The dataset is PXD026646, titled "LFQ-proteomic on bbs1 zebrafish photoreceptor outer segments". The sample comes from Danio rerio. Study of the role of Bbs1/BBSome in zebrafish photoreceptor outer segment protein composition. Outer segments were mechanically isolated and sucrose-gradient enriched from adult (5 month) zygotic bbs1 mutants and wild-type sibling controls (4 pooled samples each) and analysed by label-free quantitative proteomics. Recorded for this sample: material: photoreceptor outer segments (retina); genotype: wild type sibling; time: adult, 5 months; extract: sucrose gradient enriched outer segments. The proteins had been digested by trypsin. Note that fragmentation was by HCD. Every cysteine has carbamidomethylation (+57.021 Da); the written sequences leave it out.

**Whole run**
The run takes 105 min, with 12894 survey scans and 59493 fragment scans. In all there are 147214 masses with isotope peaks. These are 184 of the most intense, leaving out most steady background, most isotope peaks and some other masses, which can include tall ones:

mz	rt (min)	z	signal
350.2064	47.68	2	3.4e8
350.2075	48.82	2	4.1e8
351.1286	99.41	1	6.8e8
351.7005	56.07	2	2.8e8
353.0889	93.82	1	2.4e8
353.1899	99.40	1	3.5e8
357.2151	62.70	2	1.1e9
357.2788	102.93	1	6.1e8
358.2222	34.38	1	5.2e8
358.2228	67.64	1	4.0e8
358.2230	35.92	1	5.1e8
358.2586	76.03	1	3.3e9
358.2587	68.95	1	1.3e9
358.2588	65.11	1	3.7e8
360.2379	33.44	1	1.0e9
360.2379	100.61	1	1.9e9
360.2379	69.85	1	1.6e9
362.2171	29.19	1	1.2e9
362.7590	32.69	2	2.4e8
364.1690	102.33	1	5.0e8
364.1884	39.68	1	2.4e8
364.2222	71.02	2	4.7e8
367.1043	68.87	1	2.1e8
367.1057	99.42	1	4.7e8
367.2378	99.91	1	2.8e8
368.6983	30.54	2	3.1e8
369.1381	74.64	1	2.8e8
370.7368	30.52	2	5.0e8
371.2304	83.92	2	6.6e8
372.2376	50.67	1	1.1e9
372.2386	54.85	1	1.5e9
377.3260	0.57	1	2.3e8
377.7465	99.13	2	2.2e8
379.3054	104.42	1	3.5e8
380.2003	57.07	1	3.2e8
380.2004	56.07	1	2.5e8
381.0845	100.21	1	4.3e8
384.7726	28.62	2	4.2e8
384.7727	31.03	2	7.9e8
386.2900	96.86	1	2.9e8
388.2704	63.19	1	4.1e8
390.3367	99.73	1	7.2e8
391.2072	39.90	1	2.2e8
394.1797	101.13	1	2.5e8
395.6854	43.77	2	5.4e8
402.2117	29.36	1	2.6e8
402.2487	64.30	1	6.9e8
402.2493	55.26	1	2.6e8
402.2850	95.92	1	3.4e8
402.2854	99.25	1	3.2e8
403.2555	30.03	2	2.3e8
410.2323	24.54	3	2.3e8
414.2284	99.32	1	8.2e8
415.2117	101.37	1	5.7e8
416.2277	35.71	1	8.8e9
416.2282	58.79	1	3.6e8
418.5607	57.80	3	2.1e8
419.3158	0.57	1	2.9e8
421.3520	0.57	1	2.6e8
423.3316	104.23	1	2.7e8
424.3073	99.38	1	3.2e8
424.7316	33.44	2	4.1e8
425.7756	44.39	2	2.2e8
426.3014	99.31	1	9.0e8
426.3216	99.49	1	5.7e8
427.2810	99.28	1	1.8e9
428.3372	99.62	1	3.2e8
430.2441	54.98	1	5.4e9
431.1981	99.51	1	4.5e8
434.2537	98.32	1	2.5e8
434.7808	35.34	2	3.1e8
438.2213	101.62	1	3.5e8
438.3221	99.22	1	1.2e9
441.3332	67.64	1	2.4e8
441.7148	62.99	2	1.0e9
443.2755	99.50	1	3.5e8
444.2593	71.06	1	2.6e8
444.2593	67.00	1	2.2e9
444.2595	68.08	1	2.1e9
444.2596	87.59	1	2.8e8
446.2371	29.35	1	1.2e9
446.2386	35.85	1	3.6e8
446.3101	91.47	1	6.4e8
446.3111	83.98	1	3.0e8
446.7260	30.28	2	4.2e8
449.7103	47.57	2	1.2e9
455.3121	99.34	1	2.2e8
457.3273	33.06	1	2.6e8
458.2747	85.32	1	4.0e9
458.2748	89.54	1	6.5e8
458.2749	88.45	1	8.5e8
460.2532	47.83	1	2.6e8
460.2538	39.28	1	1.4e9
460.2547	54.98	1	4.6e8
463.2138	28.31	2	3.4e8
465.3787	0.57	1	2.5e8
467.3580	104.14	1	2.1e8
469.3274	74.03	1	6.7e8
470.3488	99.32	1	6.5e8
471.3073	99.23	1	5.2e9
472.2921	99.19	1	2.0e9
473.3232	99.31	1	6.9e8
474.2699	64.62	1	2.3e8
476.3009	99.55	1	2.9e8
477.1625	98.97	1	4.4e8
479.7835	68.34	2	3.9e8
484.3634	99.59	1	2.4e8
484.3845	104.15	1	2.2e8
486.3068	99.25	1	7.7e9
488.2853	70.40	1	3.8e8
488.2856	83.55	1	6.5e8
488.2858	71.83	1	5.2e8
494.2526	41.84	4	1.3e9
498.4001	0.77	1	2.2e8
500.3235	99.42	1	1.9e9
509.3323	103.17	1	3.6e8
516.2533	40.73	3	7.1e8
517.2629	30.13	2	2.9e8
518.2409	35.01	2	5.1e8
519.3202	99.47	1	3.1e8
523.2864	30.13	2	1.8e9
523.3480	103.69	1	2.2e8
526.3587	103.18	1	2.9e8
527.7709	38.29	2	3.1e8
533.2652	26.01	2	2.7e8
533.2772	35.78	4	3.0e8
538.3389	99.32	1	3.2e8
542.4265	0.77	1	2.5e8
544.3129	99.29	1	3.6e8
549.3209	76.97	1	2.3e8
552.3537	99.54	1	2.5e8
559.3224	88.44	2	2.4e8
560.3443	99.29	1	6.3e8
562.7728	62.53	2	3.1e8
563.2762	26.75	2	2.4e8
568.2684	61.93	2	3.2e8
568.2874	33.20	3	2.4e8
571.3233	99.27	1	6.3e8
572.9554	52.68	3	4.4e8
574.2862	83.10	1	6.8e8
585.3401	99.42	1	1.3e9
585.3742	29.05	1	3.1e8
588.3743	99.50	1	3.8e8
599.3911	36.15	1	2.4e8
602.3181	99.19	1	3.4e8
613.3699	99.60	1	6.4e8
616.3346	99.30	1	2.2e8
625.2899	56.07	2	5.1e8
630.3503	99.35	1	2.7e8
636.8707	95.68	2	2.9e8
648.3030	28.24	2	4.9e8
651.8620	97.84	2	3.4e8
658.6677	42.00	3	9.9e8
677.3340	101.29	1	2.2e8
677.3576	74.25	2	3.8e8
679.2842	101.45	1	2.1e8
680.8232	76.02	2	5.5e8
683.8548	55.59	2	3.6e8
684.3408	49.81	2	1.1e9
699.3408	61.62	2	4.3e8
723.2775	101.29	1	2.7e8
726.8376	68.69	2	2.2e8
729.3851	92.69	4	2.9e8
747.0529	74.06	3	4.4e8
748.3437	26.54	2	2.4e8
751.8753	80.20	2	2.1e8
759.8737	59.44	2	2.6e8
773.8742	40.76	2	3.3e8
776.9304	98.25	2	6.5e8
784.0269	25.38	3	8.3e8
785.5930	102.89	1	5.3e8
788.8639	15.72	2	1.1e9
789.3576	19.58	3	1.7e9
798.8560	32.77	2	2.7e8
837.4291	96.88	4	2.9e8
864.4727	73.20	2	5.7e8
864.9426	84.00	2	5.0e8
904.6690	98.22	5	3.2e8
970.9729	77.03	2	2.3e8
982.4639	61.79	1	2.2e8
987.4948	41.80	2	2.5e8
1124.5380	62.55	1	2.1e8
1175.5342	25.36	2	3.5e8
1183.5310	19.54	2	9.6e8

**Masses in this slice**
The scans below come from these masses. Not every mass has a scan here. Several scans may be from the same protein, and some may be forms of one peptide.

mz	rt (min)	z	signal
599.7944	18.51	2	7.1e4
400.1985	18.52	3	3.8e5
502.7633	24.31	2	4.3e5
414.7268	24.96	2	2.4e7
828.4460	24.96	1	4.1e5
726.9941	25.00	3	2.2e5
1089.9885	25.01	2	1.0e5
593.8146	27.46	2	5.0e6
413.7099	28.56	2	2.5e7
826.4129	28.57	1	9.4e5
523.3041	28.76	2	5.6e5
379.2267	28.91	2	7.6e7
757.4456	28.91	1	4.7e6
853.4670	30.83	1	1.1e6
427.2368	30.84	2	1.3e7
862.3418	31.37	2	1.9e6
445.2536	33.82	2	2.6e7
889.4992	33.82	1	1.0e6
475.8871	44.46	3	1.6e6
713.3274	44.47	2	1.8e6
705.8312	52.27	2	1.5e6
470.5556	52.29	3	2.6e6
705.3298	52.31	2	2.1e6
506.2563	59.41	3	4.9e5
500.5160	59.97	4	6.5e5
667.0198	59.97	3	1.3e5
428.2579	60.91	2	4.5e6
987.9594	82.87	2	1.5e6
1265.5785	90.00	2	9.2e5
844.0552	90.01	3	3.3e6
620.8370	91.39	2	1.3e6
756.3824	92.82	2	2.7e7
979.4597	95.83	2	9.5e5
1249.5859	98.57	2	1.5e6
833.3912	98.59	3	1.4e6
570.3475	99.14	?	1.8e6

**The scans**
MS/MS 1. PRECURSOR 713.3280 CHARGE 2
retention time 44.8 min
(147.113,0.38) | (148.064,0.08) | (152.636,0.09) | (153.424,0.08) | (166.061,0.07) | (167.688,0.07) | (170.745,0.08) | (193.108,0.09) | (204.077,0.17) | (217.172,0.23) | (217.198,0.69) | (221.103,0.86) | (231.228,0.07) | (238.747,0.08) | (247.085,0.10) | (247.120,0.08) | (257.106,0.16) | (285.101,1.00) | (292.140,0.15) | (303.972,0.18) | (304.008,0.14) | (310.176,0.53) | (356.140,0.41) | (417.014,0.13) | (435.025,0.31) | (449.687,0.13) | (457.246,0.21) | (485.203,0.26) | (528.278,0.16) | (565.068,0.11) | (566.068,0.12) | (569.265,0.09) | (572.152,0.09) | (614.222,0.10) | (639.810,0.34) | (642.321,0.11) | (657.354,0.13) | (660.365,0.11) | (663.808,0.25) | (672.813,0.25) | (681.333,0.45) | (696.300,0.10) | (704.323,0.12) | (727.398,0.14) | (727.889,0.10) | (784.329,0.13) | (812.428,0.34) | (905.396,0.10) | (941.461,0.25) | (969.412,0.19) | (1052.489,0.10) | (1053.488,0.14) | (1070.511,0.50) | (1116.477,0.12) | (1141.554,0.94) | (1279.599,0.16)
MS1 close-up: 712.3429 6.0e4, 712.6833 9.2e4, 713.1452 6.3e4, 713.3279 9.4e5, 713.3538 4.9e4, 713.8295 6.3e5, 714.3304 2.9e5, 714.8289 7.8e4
Best candidate: M[Oxidation]HAEEGLNAFYK
Chance of being right: 99%
Next best: -
Peak annotations: y_1 147.113, y_2 310.176, y_3 457.246, y_4 528.278, y_5 642.321, y_7 812.428, y_8 941.461, y_9 1070.511, y_10 1141.554, y_11^2 639.810, b_2 285.101, b_3 356.140, b_5 614.222, b_7 784.329, b_8^2 449.687, b_9 969.412, b_9^2 485.203, b_10 1116.477, y_9-H2O 1052.489, y_9-NH3 1053.488, b_2-CH4SO 221.103, b_3-CH4SO 292.140, a_2 257.106, parent-H2O^2 704.323

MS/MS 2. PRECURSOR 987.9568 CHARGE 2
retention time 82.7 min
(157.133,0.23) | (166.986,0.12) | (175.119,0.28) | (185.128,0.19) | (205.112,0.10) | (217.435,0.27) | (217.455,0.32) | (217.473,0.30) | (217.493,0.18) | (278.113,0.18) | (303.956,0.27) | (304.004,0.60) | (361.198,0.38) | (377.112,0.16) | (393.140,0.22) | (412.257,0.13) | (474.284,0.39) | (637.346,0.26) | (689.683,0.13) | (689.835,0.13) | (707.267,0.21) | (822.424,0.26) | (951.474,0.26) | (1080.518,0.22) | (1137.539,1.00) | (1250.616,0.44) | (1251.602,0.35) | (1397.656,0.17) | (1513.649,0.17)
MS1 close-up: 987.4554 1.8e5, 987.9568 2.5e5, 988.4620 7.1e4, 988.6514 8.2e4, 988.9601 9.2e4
Best candidate: ALYNDM[Oxidation]LGEENAYLWR picked at isotope +1
Chance of being right: 98%
Next best: -
Peak annotations: y_1 175.119, y_2 361.198, y_3 474.284, y_4 637.346, y_6 822.424, y_7 951.474, y_8 1080.518, y_9 1137.539, y_10 1250.616, y_11 1397.656, b_2 185.128, b_6-NH3 707.267, a_2 157.133, int YN 278.113, int NDM[Oxidation] 377.112, int YND 393.140

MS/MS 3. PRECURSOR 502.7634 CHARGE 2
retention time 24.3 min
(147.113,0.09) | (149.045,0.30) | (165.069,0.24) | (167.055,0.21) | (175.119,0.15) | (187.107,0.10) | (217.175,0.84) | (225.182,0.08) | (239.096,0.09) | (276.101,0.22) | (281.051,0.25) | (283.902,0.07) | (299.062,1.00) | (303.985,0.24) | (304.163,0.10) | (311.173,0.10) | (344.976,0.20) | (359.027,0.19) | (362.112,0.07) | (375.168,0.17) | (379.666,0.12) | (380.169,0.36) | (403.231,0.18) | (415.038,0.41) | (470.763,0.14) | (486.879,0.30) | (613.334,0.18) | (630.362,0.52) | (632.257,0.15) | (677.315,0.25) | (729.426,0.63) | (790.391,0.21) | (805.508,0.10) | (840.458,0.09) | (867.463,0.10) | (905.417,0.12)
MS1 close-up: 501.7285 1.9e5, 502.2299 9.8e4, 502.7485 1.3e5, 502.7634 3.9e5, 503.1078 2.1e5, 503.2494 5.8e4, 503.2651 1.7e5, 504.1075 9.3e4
Best candidate: M[Oxidation]QVQVVER
Chance of being right: 99%
Next best: -
Peak annotations: y_1 175.119, y_2 304.163, y_3 403.231, y_5 630.362, y_6 729.426, b_2 276.101, b_3 375.168, y_5-NH3 613.334, y_7-NH3 840.458, b_3-CH4SO 311.173, parent-CH4SO^2 470.763

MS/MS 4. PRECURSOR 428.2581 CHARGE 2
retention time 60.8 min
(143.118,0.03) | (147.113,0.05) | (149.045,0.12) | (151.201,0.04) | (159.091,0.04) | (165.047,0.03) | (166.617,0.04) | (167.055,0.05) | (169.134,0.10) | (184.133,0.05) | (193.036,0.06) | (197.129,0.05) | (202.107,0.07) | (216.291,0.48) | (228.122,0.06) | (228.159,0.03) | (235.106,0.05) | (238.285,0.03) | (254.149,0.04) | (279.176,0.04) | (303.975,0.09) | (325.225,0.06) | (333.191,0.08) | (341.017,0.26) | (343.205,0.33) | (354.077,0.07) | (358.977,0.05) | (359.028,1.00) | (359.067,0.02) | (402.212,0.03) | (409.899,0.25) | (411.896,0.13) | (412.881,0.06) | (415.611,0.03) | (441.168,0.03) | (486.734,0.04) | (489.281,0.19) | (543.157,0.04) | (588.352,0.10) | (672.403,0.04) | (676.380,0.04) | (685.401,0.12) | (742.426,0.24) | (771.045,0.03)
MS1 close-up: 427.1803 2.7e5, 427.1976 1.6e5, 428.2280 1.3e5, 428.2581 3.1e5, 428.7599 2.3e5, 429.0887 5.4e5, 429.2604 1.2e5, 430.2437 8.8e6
Best candidate: LGPVGVWK
Chance of being right: 99%
Next best: -
Peak annotations: y_1 147.113, y_2 333.191, y_4 489.281, y_5 588.352, y_6 685.401, y_6^2 343.205, y_7 742.426, a_2 143.118, int GPV 254.149, W immonium 159.091

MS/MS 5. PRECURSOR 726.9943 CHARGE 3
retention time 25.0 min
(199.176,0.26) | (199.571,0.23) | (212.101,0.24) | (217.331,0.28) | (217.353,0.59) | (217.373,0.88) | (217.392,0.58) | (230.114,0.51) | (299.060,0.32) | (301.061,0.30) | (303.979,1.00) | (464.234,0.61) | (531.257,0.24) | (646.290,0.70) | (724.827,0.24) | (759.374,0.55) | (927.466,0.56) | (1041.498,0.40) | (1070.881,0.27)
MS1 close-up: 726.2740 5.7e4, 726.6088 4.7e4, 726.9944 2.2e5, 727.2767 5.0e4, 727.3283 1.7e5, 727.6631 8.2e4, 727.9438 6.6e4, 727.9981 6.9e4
Best candidate: TQTSSQM[Oxidation]EGATGGPALDNQNR
Chance of being right: 90%
Next best: -
Peak annotations: y_4 531.257, y_5 646.290, y_6 759.374, y_8 927.466, y_8^2 464.234, y_10 1041.498, b_2 230.114, b_2-H2O 212.101

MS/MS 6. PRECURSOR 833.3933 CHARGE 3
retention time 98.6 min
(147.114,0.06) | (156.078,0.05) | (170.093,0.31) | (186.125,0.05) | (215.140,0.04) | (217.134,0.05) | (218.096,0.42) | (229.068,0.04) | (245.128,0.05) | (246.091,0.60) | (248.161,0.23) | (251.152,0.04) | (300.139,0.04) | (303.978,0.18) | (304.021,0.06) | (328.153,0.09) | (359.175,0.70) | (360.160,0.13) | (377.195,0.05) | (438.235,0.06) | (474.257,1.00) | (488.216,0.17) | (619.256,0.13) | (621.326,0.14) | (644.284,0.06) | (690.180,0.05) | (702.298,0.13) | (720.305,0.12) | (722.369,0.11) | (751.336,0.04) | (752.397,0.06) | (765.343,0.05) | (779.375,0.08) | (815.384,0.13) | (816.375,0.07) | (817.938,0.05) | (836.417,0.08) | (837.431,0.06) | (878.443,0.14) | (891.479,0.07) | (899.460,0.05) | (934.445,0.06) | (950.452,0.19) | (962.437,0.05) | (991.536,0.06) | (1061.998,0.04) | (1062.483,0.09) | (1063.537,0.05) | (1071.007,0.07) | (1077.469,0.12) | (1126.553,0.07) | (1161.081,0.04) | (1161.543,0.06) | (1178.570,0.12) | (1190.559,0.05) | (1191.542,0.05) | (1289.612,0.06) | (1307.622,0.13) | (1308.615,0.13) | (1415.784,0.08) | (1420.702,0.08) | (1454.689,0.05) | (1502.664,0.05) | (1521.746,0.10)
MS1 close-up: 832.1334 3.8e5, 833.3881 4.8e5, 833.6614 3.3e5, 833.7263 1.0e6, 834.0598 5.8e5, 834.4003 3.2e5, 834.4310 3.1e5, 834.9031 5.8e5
Best candidate: NMIPFDQMTIEDLNNTFPETK
Chance of being right: 99%
Next best: -
Peak annotations: y_1 147.114, y_2 248.161, y_4 474.257, y_5 621.326, y_6 722.369, y_7 836.417, y_8 950.452, y_9 1063.537, y_10 1178.570, y_11 1307.622, y_12 1420.702, y_13 1521.746, b_2 246.091, b_3 359.175, y_10-NH3 1161.543, y_11-H2O 1289.612, b_2-NH3 229.068, a_2 218.096, int TI 215.140, int PF-CO 217.134, int PF 245.128, int PET 328.153, int PFDQ 488.216, int PFDQM 619.256, int PFDQMT 720.305, y_11 isotope 1308.615

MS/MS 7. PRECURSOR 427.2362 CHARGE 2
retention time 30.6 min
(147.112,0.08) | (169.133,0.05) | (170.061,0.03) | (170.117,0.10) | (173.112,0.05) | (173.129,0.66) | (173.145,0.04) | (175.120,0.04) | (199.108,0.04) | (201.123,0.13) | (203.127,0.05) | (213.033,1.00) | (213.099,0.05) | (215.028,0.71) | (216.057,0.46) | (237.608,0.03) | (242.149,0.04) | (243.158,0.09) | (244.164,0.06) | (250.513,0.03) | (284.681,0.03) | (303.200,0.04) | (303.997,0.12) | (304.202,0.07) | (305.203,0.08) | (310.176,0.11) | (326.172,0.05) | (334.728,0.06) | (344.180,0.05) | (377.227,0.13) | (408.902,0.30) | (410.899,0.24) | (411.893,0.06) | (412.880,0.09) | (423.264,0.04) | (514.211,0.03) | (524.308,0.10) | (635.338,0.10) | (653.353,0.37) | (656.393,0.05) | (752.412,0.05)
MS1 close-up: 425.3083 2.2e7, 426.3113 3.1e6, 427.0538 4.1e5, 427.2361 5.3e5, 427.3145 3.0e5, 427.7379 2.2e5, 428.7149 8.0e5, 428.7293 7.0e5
Best candidate: TVETLYK
Chance of being right: 99%
Next best: -
Peak annotations: y_1 147.112, y_2 310.176, y_3 423.264, y_4 524.308, y_5 653.353, y_6 752.412, b_2 201.123, y_5-H2O 635.338, a_2 173.129, int ETL-H2O 326.172, int ETL 344.180

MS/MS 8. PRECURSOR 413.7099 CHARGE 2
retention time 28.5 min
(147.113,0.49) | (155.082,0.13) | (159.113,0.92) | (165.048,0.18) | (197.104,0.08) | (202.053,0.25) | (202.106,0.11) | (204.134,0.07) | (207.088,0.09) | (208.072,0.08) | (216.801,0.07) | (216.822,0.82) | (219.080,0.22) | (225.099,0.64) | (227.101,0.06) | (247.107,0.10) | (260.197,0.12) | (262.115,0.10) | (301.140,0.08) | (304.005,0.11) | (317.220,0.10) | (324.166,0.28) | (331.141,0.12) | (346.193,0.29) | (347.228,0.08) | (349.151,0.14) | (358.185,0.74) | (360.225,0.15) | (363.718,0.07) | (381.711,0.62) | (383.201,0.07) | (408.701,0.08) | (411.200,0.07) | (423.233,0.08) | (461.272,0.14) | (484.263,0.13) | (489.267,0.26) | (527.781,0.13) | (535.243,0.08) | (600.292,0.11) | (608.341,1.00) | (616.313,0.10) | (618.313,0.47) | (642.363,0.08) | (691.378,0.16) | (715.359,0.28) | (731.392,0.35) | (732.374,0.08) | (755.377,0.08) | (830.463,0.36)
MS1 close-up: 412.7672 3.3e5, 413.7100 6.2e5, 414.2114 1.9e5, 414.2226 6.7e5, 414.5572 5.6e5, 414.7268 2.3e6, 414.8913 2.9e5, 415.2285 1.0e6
Best candidate: AM[Oxidation]FNSLK
Chance of being right: 99%
Next best: -
Peak annotations: y_1 147.113, y_2 260.197, y_3 347.228, y_4 461.272, y_5 608.341, y_6 755.377, b_2 219.080, y_6-CH4SO 691.378, b_2-CH4SO 155.082, b_6-CH4SO 616.313, parent-CH4SO^2 381.711

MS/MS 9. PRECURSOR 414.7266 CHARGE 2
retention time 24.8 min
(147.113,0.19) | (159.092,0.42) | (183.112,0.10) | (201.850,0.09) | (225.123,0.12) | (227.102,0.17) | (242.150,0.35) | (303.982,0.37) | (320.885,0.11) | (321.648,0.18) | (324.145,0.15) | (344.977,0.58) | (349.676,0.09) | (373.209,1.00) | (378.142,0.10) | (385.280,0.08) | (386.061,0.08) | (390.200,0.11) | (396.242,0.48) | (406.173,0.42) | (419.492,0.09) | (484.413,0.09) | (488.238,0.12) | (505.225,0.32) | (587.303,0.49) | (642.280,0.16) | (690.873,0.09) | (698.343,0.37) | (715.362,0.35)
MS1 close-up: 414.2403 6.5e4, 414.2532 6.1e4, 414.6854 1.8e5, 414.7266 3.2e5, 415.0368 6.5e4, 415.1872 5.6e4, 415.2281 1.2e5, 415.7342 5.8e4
Best candidate: IQVDPEK
Chance of being right: 99%
Next best: -
Peak annotations: y_1 147.113, y_3 373.209, y_4 488.238, y_5 587.303, y_6 715.362, b_2 242.150, y_6-NH3 698.343, y_6-NH3^2 349.676, b_2-NH3 225.123, int PE 227.102

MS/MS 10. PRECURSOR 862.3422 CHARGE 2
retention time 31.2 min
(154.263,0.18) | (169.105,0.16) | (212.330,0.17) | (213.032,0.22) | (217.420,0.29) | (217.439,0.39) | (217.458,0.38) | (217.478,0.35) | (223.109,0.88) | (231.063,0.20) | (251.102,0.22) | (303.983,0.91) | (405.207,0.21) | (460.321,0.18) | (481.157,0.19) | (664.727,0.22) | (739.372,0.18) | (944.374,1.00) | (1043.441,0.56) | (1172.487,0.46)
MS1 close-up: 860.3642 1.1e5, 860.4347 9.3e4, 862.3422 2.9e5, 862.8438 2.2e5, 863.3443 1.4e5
Best candidate: SYDDAEVSCEYGSNK
Chance of being right: 90%
Next best: -
Peak annotations: y_4 405.207, y_8 944.374, y_9 1043.441, y_10 1172.487, b_2 251.102, b_4 481.157, a_2 223.109, int DD 231.063

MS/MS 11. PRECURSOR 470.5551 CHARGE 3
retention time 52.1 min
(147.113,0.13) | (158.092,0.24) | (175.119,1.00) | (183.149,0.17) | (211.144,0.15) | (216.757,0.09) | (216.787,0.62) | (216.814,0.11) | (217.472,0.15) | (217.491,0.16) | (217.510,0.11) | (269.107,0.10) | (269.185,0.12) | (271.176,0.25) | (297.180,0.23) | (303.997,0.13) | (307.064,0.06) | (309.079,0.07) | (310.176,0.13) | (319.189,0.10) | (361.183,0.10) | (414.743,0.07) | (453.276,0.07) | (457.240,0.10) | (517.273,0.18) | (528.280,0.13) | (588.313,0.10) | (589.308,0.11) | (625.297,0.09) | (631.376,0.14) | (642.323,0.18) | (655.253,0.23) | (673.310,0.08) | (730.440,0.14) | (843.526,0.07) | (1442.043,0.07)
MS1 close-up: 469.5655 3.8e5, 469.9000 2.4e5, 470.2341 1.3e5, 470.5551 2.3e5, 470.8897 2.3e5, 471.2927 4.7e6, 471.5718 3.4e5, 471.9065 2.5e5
Relative to scan 1, the neutral mass is about 16.00 Da lighter. The peaks in common include that scan's y_1, y_2, y_3, y_4 and y_5. Shifted by that mass: scan 1's b_2 to 269.107.
Best candidate: MHAEEGLNAFYK
Chance of being right: 99%
Next best: -
Peak annotations: y_1 147.113, y_2 310.176, y_3 457.240, y_4 528.280, y_5 642.323, b_2 269.107, b_6 655.253, y_5-NH3 625.297

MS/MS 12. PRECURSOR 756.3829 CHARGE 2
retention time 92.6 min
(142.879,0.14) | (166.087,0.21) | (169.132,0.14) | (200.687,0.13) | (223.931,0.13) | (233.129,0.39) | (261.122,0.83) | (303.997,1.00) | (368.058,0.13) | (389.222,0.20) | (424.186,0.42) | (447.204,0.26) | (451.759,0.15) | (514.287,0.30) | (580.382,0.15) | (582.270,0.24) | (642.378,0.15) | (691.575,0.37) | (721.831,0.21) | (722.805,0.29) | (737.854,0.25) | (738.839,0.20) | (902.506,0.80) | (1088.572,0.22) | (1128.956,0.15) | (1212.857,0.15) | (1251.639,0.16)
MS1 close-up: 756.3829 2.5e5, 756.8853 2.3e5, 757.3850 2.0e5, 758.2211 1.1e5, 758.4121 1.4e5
Best candidate: YPYWPYKPVADL
Chance of being right: 90%
Next best: -
Peak annotations: y_5 514.287, y_6 642.378, y_8 902.506, y_8^2 451.759, y_9 1088.572, y_10 1251.639, b_2 261.122, b_3 424.186, a_2 233.129, int PYW 447.204

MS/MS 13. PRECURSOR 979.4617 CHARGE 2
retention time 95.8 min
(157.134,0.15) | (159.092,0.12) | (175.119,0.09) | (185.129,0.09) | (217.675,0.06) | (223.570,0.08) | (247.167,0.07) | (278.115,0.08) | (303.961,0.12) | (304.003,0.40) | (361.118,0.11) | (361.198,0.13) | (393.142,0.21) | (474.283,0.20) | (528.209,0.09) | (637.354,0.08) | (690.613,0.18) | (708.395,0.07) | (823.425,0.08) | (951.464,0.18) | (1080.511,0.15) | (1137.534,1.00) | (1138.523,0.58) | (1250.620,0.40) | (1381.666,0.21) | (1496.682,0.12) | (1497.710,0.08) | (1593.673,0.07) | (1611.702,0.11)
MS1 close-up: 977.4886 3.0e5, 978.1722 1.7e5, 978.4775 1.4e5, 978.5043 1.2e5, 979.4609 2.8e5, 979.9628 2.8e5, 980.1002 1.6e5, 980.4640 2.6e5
Best candidate: ALYNDMLGEENAYLWR
Chance of being right: 99%
Next best: -
Peak annotations: y_1 175.119, y_2 361.198, y_3 474.283, y_4 637.354, y_7 951.464, y_8 1080.511, y_9 1137.534, y_10 1250.620, y_11 1381.666, y_12 1496.682, b_2 185.129, a_2 157.134, int YN 278.115, int NDM 361.118, int YND 393.142, W immonium 159.092

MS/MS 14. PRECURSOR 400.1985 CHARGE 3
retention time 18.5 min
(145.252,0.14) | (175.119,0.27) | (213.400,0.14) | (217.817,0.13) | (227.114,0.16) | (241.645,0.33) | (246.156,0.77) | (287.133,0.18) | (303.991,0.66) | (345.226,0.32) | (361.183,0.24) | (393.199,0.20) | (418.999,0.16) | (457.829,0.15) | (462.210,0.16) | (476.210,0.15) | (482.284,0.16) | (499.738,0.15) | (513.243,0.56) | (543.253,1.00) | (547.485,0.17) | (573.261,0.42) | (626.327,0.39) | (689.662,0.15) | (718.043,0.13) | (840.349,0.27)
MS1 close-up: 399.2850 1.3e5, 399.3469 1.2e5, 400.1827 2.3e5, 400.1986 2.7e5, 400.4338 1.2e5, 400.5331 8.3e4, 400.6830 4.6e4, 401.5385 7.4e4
Best candidate: ISRPGDPDDAR
Chance of being right: 99%
Next best: -
Peak annotations: y_1 175.119, y_2 246.156, y_3 361.183, y_4 476.210, y_5 573.261, y_5^2 287.133, y_9^2 499.738, y_10^2 543.253, b_6 626.327

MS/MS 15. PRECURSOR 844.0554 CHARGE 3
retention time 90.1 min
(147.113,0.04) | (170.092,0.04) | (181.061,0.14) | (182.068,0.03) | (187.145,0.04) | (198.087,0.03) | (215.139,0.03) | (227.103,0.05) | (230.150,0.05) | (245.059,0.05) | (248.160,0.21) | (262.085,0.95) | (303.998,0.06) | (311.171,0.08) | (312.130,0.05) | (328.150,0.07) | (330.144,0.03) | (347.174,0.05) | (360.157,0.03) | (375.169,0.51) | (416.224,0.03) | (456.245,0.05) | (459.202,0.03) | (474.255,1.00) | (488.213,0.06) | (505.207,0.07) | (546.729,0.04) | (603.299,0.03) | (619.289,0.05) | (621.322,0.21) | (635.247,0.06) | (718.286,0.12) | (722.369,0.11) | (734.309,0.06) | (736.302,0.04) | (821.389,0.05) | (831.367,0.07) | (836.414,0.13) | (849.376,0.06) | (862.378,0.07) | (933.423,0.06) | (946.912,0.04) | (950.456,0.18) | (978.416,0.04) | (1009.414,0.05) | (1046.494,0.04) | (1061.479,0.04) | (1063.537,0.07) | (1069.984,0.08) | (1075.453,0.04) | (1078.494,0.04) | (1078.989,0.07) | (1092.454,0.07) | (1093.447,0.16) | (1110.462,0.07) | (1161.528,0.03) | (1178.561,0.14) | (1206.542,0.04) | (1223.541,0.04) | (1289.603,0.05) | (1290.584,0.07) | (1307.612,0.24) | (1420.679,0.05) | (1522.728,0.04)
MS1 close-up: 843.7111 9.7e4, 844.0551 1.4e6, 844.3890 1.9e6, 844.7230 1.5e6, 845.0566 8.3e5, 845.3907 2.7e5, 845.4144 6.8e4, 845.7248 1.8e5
Against scan 6, this peptide measures about 31.99 Da heavier. Recurring here: scan 6's y_5, y_6, y_7, y_8, y_9, y_10, y_11 and y_12.
Best candidate: NM[Oxidation]IPFDQM[Oxidation]TIEDLNNTFPETK
Chance of being right: 99%
Next best: -
Peak annotations: y_1 147.113, y_2 248.160, y_4 474.255, y_5 621.322, y_6 722.369, y_7 836.414, y_8 950.456, y_9 1063.537, y_10 1178.561, y_11 1307.612, y_12 1420.679, y_18^2 1078.494, b_2 262.085, b_3 375.169, b_5 619.289, b_6 734.309, b_7 862.378, b_8 1009.414, b_9 1110.462, b_10 1223.541, y_2-H2O 230.150, y_4-H2O 456.245, y_8-NH3 933.423, y_10-NH3 1161.528, y_11-H2O 1289.603, y_11-NH3 1290.584, y_18-CH4SO^2 1046.494, y_18-NH3^2 1069.984, b_2-CH4SO 198.087, b_2-NH3 245.059, b_3-CH4SO 311.171, b_9-H2O 1092.454, a_3 347.174, int TI-CO 187.145, int TI 215.139, int PE 227.103, int PET 328.150, int PFD 360.157, int PFDQ 488.213, int PFDQM[Oxidation] 635.247, y_18^2 isotope 1078.989

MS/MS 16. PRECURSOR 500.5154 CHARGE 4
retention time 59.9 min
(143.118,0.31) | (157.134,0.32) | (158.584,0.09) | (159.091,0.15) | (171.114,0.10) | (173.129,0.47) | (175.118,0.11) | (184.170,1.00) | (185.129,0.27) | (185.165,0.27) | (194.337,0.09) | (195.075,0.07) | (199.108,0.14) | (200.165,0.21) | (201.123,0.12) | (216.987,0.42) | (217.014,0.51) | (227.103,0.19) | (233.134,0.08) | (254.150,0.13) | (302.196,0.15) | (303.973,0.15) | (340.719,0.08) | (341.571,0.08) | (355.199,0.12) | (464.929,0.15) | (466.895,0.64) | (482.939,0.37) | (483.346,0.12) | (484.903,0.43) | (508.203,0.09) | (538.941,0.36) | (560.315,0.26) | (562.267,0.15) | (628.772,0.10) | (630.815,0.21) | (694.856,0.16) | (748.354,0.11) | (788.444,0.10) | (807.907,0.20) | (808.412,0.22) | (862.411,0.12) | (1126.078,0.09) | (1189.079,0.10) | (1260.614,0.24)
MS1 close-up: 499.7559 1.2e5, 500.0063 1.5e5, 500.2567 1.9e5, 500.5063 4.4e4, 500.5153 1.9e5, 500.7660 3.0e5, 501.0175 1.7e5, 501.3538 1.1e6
Best candidate: LASLPEKPSTINWSHYR
Chance of being right: 99%
Next best: -
Peak annotations: y_1 175.118, y_4 562.267, y_5 748.354, y_6 862.411, y_10 1260.614, y_10^2 630.815, y_11^2 694.856, y_13^2 807.907, y_13^3 538.941, b_2 185.129, b_3-H2O 254.150, b_11-H2O^2 560.315, a_2 157.134, int PEK 355.199, W immonium 159.091, y_13^2 isotope 808.412

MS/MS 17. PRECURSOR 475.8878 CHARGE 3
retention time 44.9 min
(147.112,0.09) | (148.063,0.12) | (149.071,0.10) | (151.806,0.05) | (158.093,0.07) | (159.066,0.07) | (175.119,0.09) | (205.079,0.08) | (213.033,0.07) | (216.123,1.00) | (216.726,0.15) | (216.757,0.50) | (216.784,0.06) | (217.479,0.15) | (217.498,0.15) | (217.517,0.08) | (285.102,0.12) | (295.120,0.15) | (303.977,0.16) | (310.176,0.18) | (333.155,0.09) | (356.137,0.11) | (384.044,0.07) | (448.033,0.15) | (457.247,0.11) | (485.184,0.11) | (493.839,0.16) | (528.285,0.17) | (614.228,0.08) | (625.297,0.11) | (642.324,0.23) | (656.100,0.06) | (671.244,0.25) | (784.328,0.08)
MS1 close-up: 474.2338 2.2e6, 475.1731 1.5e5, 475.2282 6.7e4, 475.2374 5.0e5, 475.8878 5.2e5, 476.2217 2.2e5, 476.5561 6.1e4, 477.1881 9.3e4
The same neutral mass as scan 1, at another charge and at about the same time. Recurring here: scan 1's b_3, b_5, b_7, y_1, y_2, y_3, y_4 and y_5.
Best candidate: M[Oxidation]HAEEGLNAFYK
Chance of being right: 99%
Next best: -
Peak annotations: y_1 147.112, y_2 310.176, y_3 457.247, y_4 528.285, y_5 642.324, b_2 285.102, b_3 356.137, b_4 485.184, b_5 614.228, b_6 671.244, b_7 784.328, y_5-NH3 625.297, int NAF 333.155

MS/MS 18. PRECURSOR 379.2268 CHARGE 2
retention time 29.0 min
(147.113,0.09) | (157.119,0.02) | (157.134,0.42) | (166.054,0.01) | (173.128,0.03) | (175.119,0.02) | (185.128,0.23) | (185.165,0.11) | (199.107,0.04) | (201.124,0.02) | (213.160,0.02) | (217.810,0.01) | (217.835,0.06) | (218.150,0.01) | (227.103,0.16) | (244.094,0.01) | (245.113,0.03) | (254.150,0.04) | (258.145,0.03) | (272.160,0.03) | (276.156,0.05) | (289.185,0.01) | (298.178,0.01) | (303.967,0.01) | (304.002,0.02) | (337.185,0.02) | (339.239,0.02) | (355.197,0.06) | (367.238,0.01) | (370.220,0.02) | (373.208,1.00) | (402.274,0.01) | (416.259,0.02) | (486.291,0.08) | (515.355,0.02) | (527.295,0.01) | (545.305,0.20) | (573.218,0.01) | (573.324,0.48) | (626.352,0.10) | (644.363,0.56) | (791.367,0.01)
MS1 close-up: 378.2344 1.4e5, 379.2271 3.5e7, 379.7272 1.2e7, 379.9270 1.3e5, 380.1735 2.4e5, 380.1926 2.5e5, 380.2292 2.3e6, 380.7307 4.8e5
Best candidate: LASLPEK
Chance of being right: 99%
Next best: -
Peak annotations: y_1 147.113, y_2 276.156, y_3 373.208, y_4 486.291, y_5 573.324, y_6 644.363, b_2 185.128, b_3 272.160, y_2-H2O 258.145, y_3-H2O 355.197, y_6-H2O 626.352, b_3-H2O 254.150, b_4-H2O 367.238, a_2 157.134, parent-H2O^2 370.220, int SL-CO 173.128, int PE-CO 199.107, int SL 201.124, int PE 227.103, int SLP 298.178

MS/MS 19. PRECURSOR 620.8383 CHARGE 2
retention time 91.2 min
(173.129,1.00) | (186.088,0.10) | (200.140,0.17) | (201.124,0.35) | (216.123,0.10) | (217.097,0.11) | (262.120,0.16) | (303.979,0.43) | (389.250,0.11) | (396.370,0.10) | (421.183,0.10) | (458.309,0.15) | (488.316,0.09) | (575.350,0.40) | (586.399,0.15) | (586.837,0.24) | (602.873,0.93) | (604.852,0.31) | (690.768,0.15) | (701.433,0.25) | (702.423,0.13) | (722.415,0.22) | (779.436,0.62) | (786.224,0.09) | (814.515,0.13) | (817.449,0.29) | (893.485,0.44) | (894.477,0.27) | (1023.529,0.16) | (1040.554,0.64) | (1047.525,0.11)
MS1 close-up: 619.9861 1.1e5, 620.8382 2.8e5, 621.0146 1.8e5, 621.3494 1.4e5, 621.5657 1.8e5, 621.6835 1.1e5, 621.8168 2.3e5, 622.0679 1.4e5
Best candidate: SIFNGFSVTLR
Chance of being right: 99%
Next best: -
Peak annotations: y_3 389.250, y_4 488.316, y_5 575.350, y_6 722.415, y_7 779.436, y_8 893.485, y_9 1040.554, b_2 201.124, y_9-NH3 1023.529, a_2 173.129, int FN 262.120

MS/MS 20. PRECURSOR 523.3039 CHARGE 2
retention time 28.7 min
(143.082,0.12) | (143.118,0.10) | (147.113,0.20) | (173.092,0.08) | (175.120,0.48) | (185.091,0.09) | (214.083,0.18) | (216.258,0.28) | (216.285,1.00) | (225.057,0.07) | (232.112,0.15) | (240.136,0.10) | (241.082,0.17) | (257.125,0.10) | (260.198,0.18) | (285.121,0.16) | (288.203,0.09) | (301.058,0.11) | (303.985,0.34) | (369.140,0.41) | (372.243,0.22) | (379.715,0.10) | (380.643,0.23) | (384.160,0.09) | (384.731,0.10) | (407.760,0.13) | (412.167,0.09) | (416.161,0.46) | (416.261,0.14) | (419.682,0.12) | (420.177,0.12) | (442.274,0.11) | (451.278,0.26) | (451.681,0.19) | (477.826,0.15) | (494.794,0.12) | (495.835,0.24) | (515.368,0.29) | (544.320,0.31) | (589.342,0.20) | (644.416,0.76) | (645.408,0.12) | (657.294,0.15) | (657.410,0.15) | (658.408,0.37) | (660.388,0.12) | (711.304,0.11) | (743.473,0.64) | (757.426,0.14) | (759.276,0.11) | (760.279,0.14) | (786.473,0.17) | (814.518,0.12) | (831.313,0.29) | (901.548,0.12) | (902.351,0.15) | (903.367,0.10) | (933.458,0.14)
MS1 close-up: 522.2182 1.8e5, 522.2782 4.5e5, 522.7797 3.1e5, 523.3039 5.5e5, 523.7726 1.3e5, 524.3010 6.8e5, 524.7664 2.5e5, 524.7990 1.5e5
Best candidate: GSSAVEVLKR
Chance of being right: 99%
Next best: -
Peak annotations: y_1 175.120, y_4 515.368, y_5 644.416, y_6 743.473, y_6^2 372.243, y_7 814.518, y_7^2 407.760, y_8 901.548, y_8^2 451.278, y_9^2 494.794, y_8-H2O^2 442.274, b_3-H2O 214.083, b_4-H2O 285.121

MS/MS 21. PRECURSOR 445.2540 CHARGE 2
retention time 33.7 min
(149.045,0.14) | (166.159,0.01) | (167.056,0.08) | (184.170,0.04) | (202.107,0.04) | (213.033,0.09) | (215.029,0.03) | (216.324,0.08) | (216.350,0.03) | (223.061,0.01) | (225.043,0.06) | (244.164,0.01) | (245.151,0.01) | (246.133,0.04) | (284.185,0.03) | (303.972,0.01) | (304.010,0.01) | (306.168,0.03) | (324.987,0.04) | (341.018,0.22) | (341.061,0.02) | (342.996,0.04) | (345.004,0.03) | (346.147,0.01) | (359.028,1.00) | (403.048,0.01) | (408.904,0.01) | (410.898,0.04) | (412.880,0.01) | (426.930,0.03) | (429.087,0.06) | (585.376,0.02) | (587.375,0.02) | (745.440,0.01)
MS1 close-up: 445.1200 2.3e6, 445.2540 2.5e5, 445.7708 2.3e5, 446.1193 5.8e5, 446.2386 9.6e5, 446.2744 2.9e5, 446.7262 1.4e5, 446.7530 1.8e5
Best candidate: GSSAVEVLK
Chance of being right: 90%
Next best: -
Peak annotations: y_5 587.375, y_7 745.440

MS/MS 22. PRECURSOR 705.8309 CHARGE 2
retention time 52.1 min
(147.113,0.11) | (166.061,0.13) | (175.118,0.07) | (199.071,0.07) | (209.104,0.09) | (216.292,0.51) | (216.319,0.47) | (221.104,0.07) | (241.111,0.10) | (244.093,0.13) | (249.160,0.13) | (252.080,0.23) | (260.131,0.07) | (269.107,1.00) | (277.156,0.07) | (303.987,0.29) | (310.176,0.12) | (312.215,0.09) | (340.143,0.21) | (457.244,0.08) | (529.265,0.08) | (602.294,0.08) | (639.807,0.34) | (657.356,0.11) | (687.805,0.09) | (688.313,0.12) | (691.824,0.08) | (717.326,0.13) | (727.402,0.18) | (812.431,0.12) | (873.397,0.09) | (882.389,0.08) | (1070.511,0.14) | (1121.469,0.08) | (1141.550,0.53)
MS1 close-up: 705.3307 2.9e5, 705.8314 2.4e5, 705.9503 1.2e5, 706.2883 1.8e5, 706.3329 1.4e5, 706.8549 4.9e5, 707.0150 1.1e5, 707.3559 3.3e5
Best candidate: MHAEEGLNAFYK picked at isotope +1
Chance of being right: 99%
Next best: -
Peak annotations: y_1 147.113, y_2 310.176, y_3 457.244, y_7 812.431, y_9 1070.511, y_10 1141.550, y_11^2 639.807, b_2 269.107, b_3 340.143, a_2 241.111, int HA 209.104

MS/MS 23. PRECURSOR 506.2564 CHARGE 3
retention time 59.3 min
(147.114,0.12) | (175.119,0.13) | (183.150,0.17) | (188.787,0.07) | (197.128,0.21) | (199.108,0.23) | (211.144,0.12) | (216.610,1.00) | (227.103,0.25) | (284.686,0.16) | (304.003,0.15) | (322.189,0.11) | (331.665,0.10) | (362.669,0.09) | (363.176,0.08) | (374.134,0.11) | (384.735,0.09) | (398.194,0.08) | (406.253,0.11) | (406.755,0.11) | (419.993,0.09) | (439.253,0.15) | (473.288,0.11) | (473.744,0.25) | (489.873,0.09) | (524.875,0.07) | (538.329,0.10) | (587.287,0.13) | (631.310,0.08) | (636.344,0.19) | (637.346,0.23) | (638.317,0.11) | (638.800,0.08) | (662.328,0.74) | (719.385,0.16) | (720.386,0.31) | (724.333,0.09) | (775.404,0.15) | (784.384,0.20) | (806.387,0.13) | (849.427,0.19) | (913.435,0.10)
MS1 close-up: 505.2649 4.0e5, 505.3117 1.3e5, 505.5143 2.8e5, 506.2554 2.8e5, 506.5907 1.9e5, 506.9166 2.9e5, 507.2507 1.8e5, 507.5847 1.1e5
Best candidate: QLYEAHLPENFR
Chance of being right: 85%
Next best: -
Peak annotations: y_1 175.119, y_2 322.189, y_5 662.328, y_5^2 331.665, y_6 775.404, y_10^2 638.317, b_5-H2O 587.287, b_6-H2O 724.333, b_6-H2O^2 362.669

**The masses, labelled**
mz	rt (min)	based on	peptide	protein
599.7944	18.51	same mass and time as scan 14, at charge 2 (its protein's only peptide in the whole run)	ISRPGDPDDAR	hnrnpl2 (rests on one peptide)
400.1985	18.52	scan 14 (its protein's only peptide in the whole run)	ISRPGDPDDAR	hnrnpl2 (rests on one peptide)
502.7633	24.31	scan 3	M[Oxidation]QVQVVER	flot1b
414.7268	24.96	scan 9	IQVDPEK	slc25a3a
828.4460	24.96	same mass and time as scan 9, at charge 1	IQVDPEK	slc25a3a
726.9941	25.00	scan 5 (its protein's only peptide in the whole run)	TQTSSQM[Oxidation]EGATGGPALDNQNR	ndrg3b (rests on one peptide)
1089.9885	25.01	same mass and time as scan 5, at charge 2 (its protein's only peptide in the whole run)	TQTSSQM[Oxidation]EGATGGPALDNQNR	ndrg3b (rests on one peptide)
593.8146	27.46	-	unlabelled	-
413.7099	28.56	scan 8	AM[Oxidation]FNSLK	atp5pd
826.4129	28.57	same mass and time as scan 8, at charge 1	AM[Oxidation]FNSLK	atp5pd
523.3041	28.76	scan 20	GSSAVEVLKR	slc25a3a
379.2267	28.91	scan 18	LASLPEK	atp5pd
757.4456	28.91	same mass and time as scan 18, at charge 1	LASLPEK	atp5pd
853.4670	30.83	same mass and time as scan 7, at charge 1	TVETLYK	slc25a3a
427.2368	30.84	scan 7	TVETLYK	slc25a3a
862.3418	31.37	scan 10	SYDDAEVSCEYGSNK	slc25a3a
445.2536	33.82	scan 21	GSSAVEVLK	slc25a3a
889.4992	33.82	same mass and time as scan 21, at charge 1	GSSAVEVLK	slc25a3a
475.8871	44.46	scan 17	M[Oxidation]HAEEGLNAFYK	slc25a3a
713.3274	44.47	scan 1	M[Oxidation]HAEEGLNAFYK	slc25a3a
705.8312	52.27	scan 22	MHAEEGLNAFYK picked at isotope +1	slc25a3a
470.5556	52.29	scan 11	MHAEEGLNAFYK	slc25a3a
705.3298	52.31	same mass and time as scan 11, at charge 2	MHAEEGLNAFYK	slc25a3a
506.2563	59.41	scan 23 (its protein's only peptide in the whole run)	QLYEAHLPENFR	smap1 (rests on one peptide)
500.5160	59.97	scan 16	LASLPEKPSTINWSHYR	atp5pd
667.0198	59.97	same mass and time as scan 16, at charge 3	LASLPEKPSTINWSHYR	atp5pd
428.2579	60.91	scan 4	LGPVGVWK	slc25a3a
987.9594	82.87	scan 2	ALYNDM[Oxidation]LGEENAYLWR picked at isotope +1	slc25a3a
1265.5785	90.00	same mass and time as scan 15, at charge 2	NM[Oxidation]IPFDQM[Oxidation]TIEDLNNTFPETK	atp5pd
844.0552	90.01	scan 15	NM[Oxidation]IPFDQM[Oxidation]TIEDLNNTFPETK	atp5pd
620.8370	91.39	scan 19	SIFNGFSVTLR	slc25a3a
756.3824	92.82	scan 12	YPYWPYKPVADL	atp5pd
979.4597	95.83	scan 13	ALYNDMLGEENAYLWR	slc25a3a
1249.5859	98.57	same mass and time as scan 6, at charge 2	NMIPFDQMTIEDLNNTFPETK	atp5pd
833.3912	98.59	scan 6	NMIPFDQMTIEDLNNTFPETK	atp5pd
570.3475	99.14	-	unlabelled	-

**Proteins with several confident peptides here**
- Scans 1, 2, 4, 7, 9, 10, 11, 13, 17, 19, 20, 21 and 22: 9 peptides of Solute carrier family 25 member 3 (slc25a3a, Q6PC47). These scans cover residues 41-55, 85-91, 94-104, 138-153, 199-210, 233-239 and 288-305 of its 355 residues.
- Scans 6, 8, 12, 15, 16 and 18: 5 peptides of ATP synthase subunit d, mitochondrial (atp5pd, Q6PC77). These scans cover residues 26-32, 42-58, 124-144 and 150-161 of its 161 residues.